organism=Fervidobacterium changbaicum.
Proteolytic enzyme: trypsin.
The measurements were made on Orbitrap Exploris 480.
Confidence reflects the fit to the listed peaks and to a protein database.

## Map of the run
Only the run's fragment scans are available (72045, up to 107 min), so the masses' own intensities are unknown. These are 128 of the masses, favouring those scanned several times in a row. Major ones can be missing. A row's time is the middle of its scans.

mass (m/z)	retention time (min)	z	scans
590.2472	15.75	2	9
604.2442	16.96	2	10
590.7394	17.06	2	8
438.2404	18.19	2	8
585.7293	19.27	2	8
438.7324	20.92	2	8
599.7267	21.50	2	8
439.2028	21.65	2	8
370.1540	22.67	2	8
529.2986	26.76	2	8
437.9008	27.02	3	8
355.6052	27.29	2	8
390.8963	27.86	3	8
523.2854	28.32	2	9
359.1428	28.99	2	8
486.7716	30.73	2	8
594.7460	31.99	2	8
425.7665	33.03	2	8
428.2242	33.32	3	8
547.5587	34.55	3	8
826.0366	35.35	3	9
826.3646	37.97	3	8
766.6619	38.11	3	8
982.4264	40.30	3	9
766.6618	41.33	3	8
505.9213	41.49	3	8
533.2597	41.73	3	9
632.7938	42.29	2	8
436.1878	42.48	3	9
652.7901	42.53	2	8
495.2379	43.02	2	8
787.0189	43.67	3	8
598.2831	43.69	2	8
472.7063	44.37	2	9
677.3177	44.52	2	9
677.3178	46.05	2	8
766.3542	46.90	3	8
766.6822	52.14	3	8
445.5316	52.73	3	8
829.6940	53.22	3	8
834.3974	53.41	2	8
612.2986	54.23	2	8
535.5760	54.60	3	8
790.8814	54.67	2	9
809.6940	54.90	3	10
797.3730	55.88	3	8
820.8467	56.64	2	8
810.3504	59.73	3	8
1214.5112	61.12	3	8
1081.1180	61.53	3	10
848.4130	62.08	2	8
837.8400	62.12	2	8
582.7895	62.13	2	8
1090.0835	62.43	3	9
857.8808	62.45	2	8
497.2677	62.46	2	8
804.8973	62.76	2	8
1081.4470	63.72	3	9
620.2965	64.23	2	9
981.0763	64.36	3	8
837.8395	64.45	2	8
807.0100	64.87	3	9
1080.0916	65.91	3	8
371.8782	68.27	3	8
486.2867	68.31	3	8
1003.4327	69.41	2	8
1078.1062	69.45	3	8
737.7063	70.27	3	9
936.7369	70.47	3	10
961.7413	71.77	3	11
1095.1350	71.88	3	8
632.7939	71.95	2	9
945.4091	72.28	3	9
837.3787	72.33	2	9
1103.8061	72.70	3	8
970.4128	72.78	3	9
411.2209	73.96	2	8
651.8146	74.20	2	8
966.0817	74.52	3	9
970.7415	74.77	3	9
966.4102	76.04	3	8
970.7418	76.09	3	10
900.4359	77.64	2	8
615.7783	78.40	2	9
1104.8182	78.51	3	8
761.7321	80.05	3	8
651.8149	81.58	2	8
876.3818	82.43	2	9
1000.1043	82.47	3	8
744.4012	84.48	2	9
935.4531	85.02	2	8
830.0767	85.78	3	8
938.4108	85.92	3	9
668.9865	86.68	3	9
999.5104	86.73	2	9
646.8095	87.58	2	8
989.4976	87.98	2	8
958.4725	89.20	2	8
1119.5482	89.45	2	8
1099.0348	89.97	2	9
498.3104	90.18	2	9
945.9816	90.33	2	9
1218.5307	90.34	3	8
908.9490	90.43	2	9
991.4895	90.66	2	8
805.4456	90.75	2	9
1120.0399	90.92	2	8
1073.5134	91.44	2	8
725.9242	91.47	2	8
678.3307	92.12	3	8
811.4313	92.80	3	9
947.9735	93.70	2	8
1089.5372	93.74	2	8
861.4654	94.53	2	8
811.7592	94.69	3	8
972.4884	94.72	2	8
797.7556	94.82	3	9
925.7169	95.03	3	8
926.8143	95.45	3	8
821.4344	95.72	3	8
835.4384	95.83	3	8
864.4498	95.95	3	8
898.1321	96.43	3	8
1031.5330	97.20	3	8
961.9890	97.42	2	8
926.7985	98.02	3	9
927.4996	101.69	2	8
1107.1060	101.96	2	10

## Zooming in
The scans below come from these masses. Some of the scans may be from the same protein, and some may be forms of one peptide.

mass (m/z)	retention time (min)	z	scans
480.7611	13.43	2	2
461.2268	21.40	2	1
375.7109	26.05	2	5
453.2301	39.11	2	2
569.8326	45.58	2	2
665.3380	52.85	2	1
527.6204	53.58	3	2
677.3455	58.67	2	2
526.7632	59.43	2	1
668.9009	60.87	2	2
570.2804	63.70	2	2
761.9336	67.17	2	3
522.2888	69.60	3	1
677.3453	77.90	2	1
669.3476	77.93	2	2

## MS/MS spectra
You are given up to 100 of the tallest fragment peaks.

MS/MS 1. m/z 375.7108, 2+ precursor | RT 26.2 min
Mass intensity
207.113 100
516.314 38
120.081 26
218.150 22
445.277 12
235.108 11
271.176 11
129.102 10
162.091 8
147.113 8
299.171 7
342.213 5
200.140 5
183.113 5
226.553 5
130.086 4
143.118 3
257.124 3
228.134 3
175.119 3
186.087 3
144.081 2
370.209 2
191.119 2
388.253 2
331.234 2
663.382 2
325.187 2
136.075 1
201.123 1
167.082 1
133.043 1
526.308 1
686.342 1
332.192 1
Explained peaks:
  147.11 y1
  218.15 y2
  331.23 y3
  388.25 y4
  445.28 y5
  516.31 y6
  663.38 y7
  332.19 y7++
  235.11 b2
  129.10 y1-H2O
  130.09 y1-NH3
  200.14 y2-H2O
  201.12 y2-NH3
  207.11 a2
  186.09 int AGG
  228.13 int GGI
  299.17 int AGGI
  120.08 imm F
Peptide candidates: {"SFAGGIAK": 0.99}

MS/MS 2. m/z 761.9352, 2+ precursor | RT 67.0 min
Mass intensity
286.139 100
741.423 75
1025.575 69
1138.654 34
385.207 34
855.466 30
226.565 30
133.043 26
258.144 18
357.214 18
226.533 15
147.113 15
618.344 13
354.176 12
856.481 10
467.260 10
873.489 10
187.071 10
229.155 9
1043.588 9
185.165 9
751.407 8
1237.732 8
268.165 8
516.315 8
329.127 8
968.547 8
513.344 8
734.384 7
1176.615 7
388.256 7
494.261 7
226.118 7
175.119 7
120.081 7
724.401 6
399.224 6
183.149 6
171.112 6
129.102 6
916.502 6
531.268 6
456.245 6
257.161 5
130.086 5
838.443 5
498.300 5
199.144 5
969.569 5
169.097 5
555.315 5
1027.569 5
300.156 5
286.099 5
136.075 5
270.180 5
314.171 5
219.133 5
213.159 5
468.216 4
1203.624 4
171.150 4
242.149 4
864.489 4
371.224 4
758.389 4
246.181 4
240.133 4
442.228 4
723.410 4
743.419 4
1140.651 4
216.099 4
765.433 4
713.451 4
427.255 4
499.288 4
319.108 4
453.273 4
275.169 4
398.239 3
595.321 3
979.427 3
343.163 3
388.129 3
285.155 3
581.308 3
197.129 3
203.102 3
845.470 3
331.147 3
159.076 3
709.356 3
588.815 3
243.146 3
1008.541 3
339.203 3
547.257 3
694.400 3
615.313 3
Explained peaks:
  147.11 y1
  275.17 y2
  388.26 y3
  516.32 y4
  741.42 y6
  855.47 y7
  968.55 y8
  1025.58 y9
  1138.65 y10
  1237.73 y11
  187.07 b2
  286.14 b3
  385.21 b4
  498.30 b5
  555.32 b6
  129.10 y1-H2O
  130.09 y1-NH3
  257.16 y2-H2O
  371.22 y3-NH3
  499.29 y4-NH3
  724.40 y6-NH3
  838.44 y7-NH3
  1008.54 y9-NH3
  159.08 a2
  258.14 a3
  357.21 a4
  171.11 int IG
  171.15 int VV-CO
  185.17 int VI-CO
  199.14 int VV
  213.16 int VI
  226.12 int PQ
  242.15 int QL
  270.18 int VIG
  285.16 int GLN
  314.17 int DVV
  354.18 int PQQ
  398.24 int IGLN
  427.26 int DVVI
  467.26 int PQQL
  468.22 int NPQQ
  595.32 int PQQLQ
Peptide candidates: {"ADVVIGLNPQQLQK": 0.99}
Another precursor seems to contribute: TGC[+57.0215]C[+57.0215]GLC[+57.0215]SLGPLVK [z=2] - y2 246.18, b3 319.11, y7 713.45, y8 873.49, y10 1043.59, y11 1203.62

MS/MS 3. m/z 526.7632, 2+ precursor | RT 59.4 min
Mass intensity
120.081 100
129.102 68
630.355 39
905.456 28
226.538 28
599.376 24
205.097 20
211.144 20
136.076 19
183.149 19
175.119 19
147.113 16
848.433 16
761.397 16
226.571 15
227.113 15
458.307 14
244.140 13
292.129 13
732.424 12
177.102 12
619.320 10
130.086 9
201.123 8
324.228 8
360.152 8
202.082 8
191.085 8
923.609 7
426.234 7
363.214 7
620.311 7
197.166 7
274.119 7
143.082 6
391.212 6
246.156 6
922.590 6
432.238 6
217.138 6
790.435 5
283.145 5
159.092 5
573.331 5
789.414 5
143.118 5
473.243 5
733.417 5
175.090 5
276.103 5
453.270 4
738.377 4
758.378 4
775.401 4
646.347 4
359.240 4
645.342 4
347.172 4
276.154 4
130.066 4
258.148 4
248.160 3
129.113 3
Explained peaks:
  175.12 y1
  246.16 y2
  359.24 y3
  458.31 y4
  573.33 y5
  630.36 y6
  761.40 y7
  848.43 y8
  905.46 y9
  205.10 b2
  292.13 b3
  274.12 b3-H2O
  177.10 a2
  276.10 int GSM
  120.08 imm F
  129.11 imm R
Peptide candidates: {"FGSMGDVLAR": 0.99}

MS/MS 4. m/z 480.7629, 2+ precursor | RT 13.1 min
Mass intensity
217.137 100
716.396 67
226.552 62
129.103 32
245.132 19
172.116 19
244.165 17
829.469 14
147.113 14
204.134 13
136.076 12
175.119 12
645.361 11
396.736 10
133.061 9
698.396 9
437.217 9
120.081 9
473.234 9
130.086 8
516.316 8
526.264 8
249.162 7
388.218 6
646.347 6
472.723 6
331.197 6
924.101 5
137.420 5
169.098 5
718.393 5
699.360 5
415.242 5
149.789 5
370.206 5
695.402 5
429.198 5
Explained peaks:
  147.11 y1
  244.17 y2
  331.20 y3
  388.22 y4
  516.32 y5
  645.36 y6
  716.40 y7
  829.47 y8
  415.24 y8++
  245.13 b2
  129.10 y1-H2O
  130.09 y1-NH3
  370.21 y4-H2O
  217.14 a2
Peptide candidates: {"MIAEKGSPK": 0.99}

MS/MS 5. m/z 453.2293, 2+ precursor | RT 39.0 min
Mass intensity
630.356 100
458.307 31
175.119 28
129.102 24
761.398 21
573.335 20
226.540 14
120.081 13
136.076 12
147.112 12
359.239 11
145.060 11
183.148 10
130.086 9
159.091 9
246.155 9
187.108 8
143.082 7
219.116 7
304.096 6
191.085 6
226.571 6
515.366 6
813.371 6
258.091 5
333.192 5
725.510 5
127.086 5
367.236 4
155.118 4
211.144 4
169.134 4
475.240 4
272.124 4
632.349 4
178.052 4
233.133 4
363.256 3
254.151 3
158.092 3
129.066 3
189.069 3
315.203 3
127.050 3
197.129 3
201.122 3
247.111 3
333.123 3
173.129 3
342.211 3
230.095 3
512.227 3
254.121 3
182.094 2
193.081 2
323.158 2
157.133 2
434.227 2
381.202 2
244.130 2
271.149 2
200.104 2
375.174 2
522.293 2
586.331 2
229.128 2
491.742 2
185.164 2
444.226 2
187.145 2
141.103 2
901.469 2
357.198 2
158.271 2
Compared with scan 3, this peptide measures about 147.07 Da lighter. The peaks in common include scan 3's y1, y2, y3, y4, y5, y6 and y7. Shifted by that mass: that scan's b3 to 145.06 (b2 here).
Explained peaks:
  175.12 y1
  246.16 y2
  359.24 y3
  458.31 y4
  573.34 y5
  630.36 y6
  761.40 y7
  381.20 y7++
  145.06 b2
  333.12 b4
  158.09 y1-NH3
  229.13 y2-NH3
  342.21 y3-NH3
  127.05 b2-H2O
  258.09 b3-H2O
  444.23 parent-H2O++
  189.07 int MG
  272.12 int GDV
  304.10 int MGD
Peptide candidates: {"GSMGDVLAR": 0.99}

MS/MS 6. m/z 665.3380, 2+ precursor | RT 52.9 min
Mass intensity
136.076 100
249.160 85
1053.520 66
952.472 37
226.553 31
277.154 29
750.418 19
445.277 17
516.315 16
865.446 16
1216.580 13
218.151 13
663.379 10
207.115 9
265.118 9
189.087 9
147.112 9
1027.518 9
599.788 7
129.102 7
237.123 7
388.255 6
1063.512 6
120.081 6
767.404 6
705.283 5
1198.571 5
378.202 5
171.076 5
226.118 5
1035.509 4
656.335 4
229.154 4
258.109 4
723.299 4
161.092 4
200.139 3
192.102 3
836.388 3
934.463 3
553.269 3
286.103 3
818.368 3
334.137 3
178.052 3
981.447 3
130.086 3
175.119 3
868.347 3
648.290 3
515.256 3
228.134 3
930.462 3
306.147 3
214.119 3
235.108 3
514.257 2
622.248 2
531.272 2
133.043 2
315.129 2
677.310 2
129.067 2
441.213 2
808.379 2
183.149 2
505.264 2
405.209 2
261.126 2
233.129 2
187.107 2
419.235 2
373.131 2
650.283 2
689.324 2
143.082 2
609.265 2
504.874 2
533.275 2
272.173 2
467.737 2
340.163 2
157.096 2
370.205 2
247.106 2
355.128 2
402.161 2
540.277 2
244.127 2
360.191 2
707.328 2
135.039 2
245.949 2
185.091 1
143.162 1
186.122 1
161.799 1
Against scan 1, the neutral mass is about 579.25 Da heavier. Recurring here: that scan's y1, y2, y4, y5, y6 and y7.
Explained peaks:
  147.11 y1
  218.15 y2
  388.26 y4
  445.28 y5
  516.32 y6
  663.38 y7
  750.42 y8
  865.45 y9
  952.47 y10
  1053.52 y11
  1216.58 y12
  277.15 b2
  378.20 b3
  129.10 y1-H2O
  130.09 y1-NH3
  200.14 y2-H2O
  934.46 y10-H2O
  467.74 y10-H2O++
  1035.51 y11-H2O
  1198.57 y12-H2O
  599.79 y12-H2O++
  360.19 b3-H2O
  249.16 a2
  656.34 parent-H2O++
  129.07 int AG
  161.09 int TS-CO
  171.08 int TS-H2O
  189.09 int TS
  228.13 int GGI
  235.11 int SF
  237.12 int YT-CO
  247.11 int YT-H2O
  265.12 int YT
  306.15 int SFA
  120.08 imm F
  136.08 imm Y
Peptide candidates: {"IYTSDSFAGGIAK": 0.99}

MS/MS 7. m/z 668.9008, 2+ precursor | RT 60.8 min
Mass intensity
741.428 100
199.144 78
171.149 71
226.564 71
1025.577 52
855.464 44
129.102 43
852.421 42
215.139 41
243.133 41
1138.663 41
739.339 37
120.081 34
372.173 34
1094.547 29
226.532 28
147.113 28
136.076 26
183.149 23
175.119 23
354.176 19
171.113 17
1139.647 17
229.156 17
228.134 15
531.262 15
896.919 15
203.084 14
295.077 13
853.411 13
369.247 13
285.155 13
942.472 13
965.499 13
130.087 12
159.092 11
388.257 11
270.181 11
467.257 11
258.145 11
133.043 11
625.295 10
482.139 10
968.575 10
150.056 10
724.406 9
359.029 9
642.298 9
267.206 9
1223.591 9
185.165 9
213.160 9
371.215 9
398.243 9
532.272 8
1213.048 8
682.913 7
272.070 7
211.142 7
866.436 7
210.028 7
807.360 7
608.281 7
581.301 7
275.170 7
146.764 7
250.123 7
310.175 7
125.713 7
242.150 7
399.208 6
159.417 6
Relative to scan 2, this peptide measures about 186.07 Da lighter. The peaks in common include scan 2's y1, y2, y3, y6, y7, y9 and y10. Moved by the same mass: scan 2's b4 to 199.14 (b2 here), b6 to 369.25 (b4 here).
Explained peaks:
  147.11 y1
  275.17 y2
  388.26 y3
  741.43 y6
  371.22 y6++
  855.46 y7
  1025.58 y9
  1138.66 y10
  199.14 b2
  369.25 b4
  129.10 y1-H2O
  130.09 y1-NH3
  258.15 y2-NH3
  724.41 y6-NH3
  171.15 a2
  270.18 int VIG
  285.16 int GLN
  354.18 int PQQ
  398.24 int IGLN
Peptide candidates: {"VVIGLNPQQLQK": 0.99}

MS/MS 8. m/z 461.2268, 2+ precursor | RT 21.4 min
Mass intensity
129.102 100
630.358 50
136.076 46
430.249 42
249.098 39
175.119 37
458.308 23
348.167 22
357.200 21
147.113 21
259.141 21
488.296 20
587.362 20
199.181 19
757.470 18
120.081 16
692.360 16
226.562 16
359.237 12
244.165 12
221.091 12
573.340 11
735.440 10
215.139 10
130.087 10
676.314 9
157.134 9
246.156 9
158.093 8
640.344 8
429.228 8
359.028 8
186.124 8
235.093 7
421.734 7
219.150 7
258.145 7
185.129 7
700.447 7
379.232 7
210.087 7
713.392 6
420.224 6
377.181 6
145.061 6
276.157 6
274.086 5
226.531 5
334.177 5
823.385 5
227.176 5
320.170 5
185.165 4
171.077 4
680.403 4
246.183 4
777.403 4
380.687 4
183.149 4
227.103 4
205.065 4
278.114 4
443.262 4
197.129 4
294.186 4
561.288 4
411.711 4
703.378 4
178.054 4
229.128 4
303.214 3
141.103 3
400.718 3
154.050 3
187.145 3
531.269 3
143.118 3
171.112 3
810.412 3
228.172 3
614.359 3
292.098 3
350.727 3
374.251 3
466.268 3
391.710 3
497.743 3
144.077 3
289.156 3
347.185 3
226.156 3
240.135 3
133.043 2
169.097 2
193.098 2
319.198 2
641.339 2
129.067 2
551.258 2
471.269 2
Compared with scan 5, this peptide measures about 16.00 Da heavier. Recurring here: that scan's b2, y1, y2, y3, y4, y5 and y6.
Explained peaks:
  175.12 y1
  246.16 y2
  359.24 y3
  458.31 y4
  573.34 y5
  630.36 y6
  145.06 b2
  292.10 b3
  158.09 y1-NH3
  229.13 y2-NH3
  713.39 y7-CH4SO
  380.69 y7-NH3++
  274.09 b3-H2O
  429.23 parent-CH4SO++
Peptide candidates: {"GSM[+15.9949]GDVLAR": 0.99}

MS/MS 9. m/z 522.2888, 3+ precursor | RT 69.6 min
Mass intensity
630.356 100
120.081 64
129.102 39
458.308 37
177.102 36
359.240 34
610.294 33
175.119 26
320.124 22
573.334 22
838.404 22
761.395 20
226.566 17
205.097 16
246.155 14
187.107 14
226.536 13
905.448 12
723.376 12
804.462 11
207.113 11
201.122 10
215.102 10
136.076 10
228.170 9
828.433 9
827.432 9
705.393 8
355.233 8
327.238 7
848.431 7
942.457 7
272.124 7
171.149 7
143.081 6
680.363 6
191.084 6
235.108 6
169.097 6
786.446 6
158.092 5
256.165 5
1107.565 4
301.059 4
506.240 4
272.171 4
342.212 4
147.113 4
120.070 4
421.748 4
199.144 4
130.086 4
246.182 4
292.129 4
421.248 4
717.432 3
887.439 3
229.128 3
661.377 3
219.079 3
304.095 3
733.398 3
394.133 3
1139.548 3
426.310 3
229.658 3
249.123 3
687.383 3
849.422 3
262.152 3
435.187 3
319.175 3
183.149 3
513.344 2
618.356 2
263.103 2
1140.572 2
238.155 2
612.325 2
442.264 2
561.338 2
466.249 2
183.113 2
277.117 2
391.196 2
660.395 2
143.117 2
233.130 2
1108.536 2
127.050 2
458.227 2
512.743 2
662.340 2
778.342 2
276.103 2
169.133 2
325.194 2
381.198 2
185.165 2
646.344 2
Relative to scan 3, this peptide measures about 512.33 Da heavier. The peaks in common include that scan's y2, y3, y4, y5, y6, y7, y8 and y9. Moved by the same mass: scan 3's b2 to 717.43 (b7 here), b3 to 804.46 (b8 here).
Explained peaks:
  175.12 y1
  246.16 y2
  359.24 y3
  458.31 y4
  229.66 y4++
  573.33 y5
  630.36 y6
  761.40 y7
  381.20 y7++
  848.43 y8
  905.45 y9
  1139.55 y11
  733.40 y14++
  228.17 b2
  327.24 b3
  426.31 b4
  513.34 b5
  717.43 b7
  804.46 b8
  158.09 y1-NH3
  229.13 y2-NH3
  342.21 y3-NH3
  887.44 y9-H2O
  786.45 b8-H2O
  169.10 int VS-H2O
  171.15 int VV-CO
  177.10 int FG-CO
  187.11 int VS
  191.08 int SM-CO
  199.14 int VV
  205.10 int FG
  207.11 int SF-CO
  215.10 int DV
  219.08 int SM
  235.11 int SF
  272.12 int GDV
  276.10 int GSM
  292.13 int SFG
  304.10 int MGD
  391.20 int VSFG
  120.08 imm F
Peptide candidates: {"VKVVSFGSMGDVLAR": 0.99}

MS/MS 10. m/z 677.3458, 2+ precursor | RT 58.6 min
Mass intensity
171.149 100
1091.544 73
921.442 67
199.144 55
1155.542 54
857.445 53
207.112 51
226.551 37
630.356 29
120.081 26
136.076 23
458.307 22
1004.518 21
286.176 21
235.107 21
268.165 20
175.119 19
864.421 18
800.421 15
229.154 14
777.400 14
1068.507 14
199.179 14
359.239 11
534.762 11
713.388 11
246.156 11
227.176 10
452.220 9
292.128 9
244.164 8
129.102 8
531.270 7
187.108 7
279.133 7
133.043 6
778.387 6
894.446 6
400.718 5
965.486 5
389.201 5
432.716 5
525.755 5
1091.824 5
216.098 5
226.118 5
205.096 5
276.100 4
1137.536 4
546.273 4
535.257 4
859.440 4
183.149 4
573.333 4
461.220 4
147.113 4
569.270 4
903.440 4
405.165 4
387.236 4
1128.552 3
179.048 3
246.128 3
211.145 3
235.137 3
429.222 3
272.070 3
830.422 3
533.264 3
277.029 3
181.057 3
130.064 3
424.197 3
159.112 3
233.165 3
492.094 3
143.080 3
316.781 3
Relative to scan 8, the neutral mass is about 432.24 Da heavier. Recurring here: scan 8's y1, y2, y3, y4, y5 and y6.
Explained peaks:
  175.12 y1
  246.16 y2
  359.24 y3
  458.31 y4
  573.33 y5
  630.36 y6
  389.20 y7++
  864.42 y8
  432.72 y8++
  921.44 y9
  461.22 y9++
  1068.51 y10
  534.76 y10++
  1155.54 y11
  199.14 b2
  286.18 b3
  713.39 y7-CH4SO
  800.42 y8-CH4SO
  400.72 y8-CH4SO++
  424.20 y8-NH3++
  857.45 y9-CH4SO
  903.44 y9-H2O
  452.22 y9-H2O++
  1004.52 y10-CH4SO
  525.76 y10-H2O++
  1091.54 y11-CH4SO
  1137.54 y11-H2O
  569.27 y11-H2O++
  268.17 b3-H2O
  171.15 a2
  159.11 int VS-CO
  187.11 int VS
  205.10 int FG
  207.11 int SF-CO
  235.11 int SF
  292.13 int SFG
  120.08 imm F
Peptide candidates: {"VVSFGSM[+15.9949]GDVLAR": 0.99}

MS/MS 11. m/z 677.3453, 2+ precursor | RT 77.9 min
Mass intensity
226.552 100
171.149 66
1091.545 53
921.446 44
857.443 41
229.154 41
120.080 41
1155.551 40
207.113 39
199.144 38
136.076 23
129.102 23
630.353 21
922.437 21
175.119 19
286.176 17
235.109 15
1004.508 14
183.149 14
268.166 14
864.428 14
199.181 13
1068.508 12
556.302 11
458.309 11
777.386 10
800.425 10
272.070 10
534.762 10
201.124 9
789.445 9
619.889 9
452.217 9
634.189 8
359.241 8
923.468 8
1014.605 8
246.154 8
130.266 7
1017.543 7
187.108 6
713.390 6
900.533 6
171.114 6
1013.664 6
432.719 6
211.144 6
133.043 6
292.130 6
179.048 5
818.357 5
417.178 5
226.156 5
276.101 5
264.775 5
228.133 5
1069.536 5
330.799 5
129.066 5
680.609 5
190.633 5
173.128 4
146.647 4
Same precursor as scan 10, but 19 min later. The peaks in common include scan 10's y4, y6, y8, y8++, y9, y10, y10++ and y11.
Explained peaks:
  175.12 y1
  246.15 y2
  359.24 y3
  458.31 y4
  630.35 y6
  777.39 y7
  864.43 y8
  432.72 y8++
  921.45 y9
  1068.51 y10
  534.76 y10++
  1155.55 y11
  199.14 b2
  286.18 b3
  556.30 y5-NH3
  713.39 y7-CH4SO
  800.43 y8-CH4SO
  857.44 y9-CH4SO
  452.22 y9-H2O++
  1091.55 y11-CH4SO
  268.17 b3-H2O
  171.15 a2
  292.13 int SFG
  120.08 imm F
Peptide candidates: {"VVSFGSM[+15.9949]GDVLAR": 0.99}

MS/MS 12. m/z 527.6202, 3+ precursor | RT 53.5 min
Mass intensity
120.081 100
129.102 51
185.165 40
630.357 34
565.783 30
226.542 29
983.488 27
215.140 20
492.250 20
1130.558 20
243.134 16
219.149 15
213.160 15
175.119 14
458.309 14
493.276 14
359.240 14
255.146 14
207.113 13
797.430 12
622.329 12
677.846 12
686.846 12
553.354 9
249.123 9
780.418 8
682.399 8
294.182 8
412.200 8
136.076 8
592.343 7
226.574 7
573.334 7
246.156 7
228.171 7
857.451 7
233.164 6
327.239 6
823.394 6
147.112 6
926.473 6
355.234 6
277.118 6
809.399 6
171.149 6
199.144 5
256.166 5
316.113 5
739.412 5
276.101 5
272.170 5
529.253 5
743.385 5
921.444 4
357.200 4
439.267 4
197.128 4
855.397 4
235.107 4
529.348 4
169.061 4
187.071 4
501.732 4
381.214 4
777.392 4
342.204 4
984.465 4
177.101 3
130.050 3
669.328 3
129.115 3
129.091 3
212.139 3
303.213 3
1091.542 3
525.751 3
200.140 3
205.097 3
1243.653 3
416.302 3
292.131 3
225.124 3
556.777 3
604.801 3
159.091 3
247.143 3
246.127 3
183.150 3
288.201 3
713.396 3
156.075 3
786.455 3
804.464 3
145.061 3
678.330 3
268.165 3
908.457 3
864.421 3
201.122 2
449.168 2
Against scan 9, the neutral mass is about 15.99 Da heavier. The peaks in common include scan 9's b3, b8, y1, y2, y3, y4, y5 and y6. Moved by the same mass: that scan's y7 to 777.39, y8 to 864.42, y9 to 921.44.
Explained peaks:
  175.12 y1
  246.16 y2
  359.24 y3
  458.31 y4
  573.33 y5
  630.36 y6
  777.39 y7
  864.42 y8
  921.44 y9
  228.17 b2
  327.24 b3
  804.46 b8
  713.40 y7-CH4SO
  857.45 y9-CH4SO
  525.75 y10-H2O++
  1091.54 y11-CH4SO
  786.46 b8-H2O
  292.13 int SFG
  120.08 imm F
  129.12 imm R
Peptide candidates: {"VKVVSFGSM[+15.9949]GDVLAR": 0.99}

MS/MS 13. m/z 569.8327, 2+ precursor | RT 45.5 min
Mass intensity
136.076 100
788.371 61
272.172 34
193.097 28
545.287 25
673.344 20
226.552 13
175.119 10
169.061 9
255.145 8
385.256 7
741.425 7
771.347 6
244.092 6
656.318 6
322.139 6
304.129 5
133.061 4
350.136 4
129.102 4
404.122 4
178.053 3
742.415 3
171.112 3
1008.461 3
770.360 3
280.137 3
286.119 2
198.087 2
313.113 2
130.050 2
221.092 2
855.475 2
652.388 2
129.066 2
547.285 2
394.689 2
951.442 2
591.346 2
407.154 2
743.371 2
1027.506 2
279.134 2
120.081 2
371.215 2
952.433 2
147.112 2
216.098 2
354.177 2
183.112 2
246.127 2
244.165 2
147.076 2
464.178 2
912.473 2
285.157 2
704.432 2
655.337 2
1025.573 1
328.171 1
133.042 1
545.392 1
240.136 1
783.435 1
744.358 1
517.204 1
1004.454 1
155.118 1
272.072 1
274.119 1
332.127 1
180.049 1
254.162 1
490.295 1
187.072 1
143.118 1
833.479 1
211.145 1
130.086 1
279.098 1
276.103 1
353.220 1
Compared with scan 7, the neutral mass is about 198.14 Da lighter. The peaks in common include that scan's y1, y6, y6++, y7 and y9. Moved by the same mass: scan 7's b4 to 171.11 (b2 here).
Explained peaks:
  147.11 y1
  741.43 y6
  371.22 y6++
  855.48 y7
  1025.57 y9
  171.11 b2
  129.10 y1-H2O
  130.09 y1-NH3
  143.12 a2
Peptide candidates: {"IGLNPQQLQK": 0.60}

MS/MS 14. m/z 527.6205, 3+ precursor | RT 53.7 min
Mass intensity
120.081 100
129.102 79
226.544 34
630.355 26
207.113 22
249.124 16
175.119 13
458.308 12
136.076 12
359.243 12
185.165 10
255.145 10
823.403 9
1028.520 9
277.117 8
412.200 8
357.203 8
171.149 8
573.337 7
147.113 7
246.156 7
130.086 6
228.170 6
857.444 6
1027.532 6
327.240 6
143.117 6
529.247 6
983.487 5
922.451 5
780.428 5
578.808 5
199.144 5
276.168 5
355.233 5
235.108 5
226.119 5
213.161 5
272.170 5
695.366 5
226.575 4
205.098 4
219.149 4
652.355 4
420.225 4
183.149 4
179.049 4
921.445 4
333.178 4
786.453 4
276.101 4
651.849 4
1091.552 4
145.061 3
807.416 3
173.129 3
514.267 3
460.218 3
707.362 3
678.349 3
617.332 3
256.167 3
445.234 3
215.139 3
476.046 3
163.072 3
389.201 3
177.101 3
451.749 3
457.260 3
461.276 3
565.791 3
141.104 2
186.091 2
Same precursor as scan 12 and at about the same time. Shared peaks include that scan's b3, y1, y2, y3, y4, y5, y6 and y9.
Explained peaks:
  175.12 y1
  246.16 y2
  359.24 y3
  458.31 y4
  573.34 y5
  630.36 y6
  389.20 y7++
  921.45 y9
  228.17 b2
  327.24 b3
  357.20 y7-CH4SO++
  857.44 y9-CH4SO
  1091.55 y11-CH4SO
  786.45 b8-H2O
  695.37 b14-NH3++
  120.08 imm F
Peptide candidates: {"VKVVSFGSM[+15.9949]GDVLAR": 0.99}

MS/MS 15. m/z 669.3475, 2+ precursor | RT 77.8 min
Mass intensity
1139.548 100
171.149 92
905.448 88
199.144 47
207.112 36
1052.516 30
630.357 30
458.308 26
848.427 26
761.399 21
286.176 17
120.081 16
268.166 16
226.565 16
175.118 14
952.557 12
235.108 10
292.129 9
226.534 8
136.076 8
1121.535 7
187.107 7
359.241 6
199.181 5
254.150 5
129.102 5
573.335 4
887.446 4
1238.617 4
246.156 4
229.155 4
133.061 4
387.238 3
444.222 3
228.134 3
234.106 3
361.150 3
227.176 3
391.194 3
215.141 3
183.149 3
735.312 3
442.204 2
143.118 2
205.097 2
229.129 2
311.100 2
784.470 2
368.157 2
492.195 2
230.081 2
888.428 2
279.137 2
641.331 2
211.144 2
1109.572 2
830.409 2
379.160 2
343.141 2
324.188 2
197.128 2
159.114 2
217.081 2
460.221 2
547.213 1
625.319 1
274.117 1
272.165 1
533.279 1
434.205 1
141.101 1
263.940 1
Against scan 11, this peptide measures about 16.00 Da lighter. Recurring here: scan 11's b2, b3, y1, y2, y3, y4 and y6. Shifted by that mass: that scan's y7 to 761.40, y8 to 848.43, y9 to 905.45, y10 to 1052.52, y11 to 1139.55.
Explained peaks:
  175.12 y1
  246.16 y2
  359.24 y3
  458.31 y4
  573.34 y5
  630.36 y6
  761.40 y7
  848.43 y8
  905.45 y9
  1052.52 y10
  1139.55 y11
  1238.62 y12
  199.14 b2
  286.18 b3
  229.13 y2-NH3
  887.45 y9-H2O
  888.43 y9-NH3
  444.22 y9-H2O++
  1121.54 y11-H2O
  268.17 b3-H2O
  171.15 a2
  159.11 int VS-CO
  187.11 int VS
  205.10 int FG
  207.11 int SF-CO
  235.11 int SF
  274.12 int SFG-H2O
  292.13 int SFG
  379.16 int SFGS
  391.19 int VSFG
  120.08 imm F
Peptide candidates: {"VVSFGSMGDVLAR": 0.99}

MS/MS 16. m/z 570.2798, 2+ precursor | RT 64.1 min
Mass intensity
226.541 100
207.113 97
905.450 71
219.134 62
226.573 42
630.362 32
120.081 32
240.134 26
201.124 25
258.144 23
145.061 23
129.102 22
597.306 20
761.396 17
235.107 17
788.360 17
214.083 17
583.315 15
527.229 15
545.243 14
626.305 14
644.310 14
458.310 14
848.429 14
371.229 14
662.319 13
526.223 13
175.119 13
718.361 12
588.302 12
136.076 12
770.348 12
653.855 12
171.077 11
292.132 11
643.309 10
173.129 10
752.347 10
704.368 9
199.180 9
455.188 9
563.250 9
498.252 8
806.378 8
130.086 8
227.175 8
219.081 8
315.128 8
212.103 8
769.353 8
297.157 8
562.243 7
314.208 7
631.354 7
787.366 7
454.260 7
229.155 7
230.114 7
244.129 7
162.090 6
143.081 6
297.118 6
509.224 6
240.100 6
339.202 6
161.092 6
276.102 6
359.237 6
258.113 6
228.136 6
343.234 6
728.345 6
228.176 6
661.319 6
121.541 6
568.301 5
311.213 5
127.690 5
Compared with scan 3, the neutral mass is about 87.03 Da heavier. The peaks in common include that scan's y1, y3, y4, y6, y7, y8 and y9. Shifted by that mass: that scan's b2 to 292.13 (b3 here).
Explained peaks:
  175.12 y1
  359.24 y3
  458.31 y4
  630.36 y6
  761.40 y7
  848.43 y8
  905.45 y9
  235.11 b2
  292.13 b3
  207.11 a2
  276.10 int GSM
  120.08 imm F
Peptide candidates: {"SFGSMGDVLAR": 0.99}

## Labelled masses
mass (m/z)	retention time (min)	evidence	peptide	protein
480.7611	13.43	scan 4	MIAEKGSPK	Thiamine ABC transporter substrate-binding protein (A0ABX5QUD6)
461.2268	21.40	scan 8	GSM[+15.9949]GDVLAR	Thiamine ABC transporter substrate-binding protein (A0ABX5QUD6)
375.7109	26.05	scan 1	SFAGGIAK	Thiamine ABC transporter substrate-binding protein (A0ABX5QUD6)
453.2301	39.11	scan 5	GSMGDVLAR	Thiamine ABC transporter substrate-binding protein (A0ABX5QUD6)
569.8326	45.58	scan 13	IGLNPQQLQK (uncertain)	Thiamine ABC transporter substrate-binding protein (A0ABX5QUD6), if the peptide is right
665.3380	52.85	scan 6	IYTSDSFAGGIAK	Thiamine ABC transporter substrate-binding protein (A0ABX5QUD6)
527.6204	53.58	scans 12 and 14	VKVVSFGSM[+15.9949]GDVLAR	Thiamine ABC transporter substrate-binding protein (A0ABX5QUD6)
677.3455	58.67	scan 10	VVSFGSM[+15.9949]GDVLAR	Thiamine ABC transporter substrate-binding protein (A0ABX5QUD6)
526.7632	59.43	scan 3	FGSMGDVLAR	Thiamine ABC transporter substrate-binding protein (A0ABX5QUD6)
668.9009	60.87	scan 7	VVIGLNPQQLQK	Thiamine ABC transporter substrate-binding protein (A0ABX5QUD6)
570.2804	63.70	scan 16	SFGSMGDVLAR	Thiamine ABC transporter substrate-binding protein (A0ABX5QUD6)
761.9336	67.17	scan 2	ADVVIGLNPQQLQK	Thiamine ABC transporter substrate-binding protein (A0ABX5QUD6)
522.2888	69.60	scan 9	VKVVSFGSMGDVLAR	Thiamine ABC transporter substrate-binding protein (A0ABX5QUD6)
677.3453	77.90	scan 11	VVSFGSM[+15.9949]GDVLAR	Thiamine ABC transporter substrate-binding protein (A0ABX5QUD6)
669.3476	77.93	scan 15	VVSFGSMGDVLAR	Thiamine ABC transporter substrate-binding protein (A0ABX5QUD6)

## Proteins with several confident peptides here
- Scans 1, 2, 3, 4, 5, 6, 7, 8, 9, 10, 11, 12, 14, 15 and 16: 10 peptides of Thiamine ABC transporter substrate-binding protein (CBS1_09250, A0ABX5QUD6). These scans cover residues 26-38 and 52-89 of its 327 residues. Scan 13 may belong here too.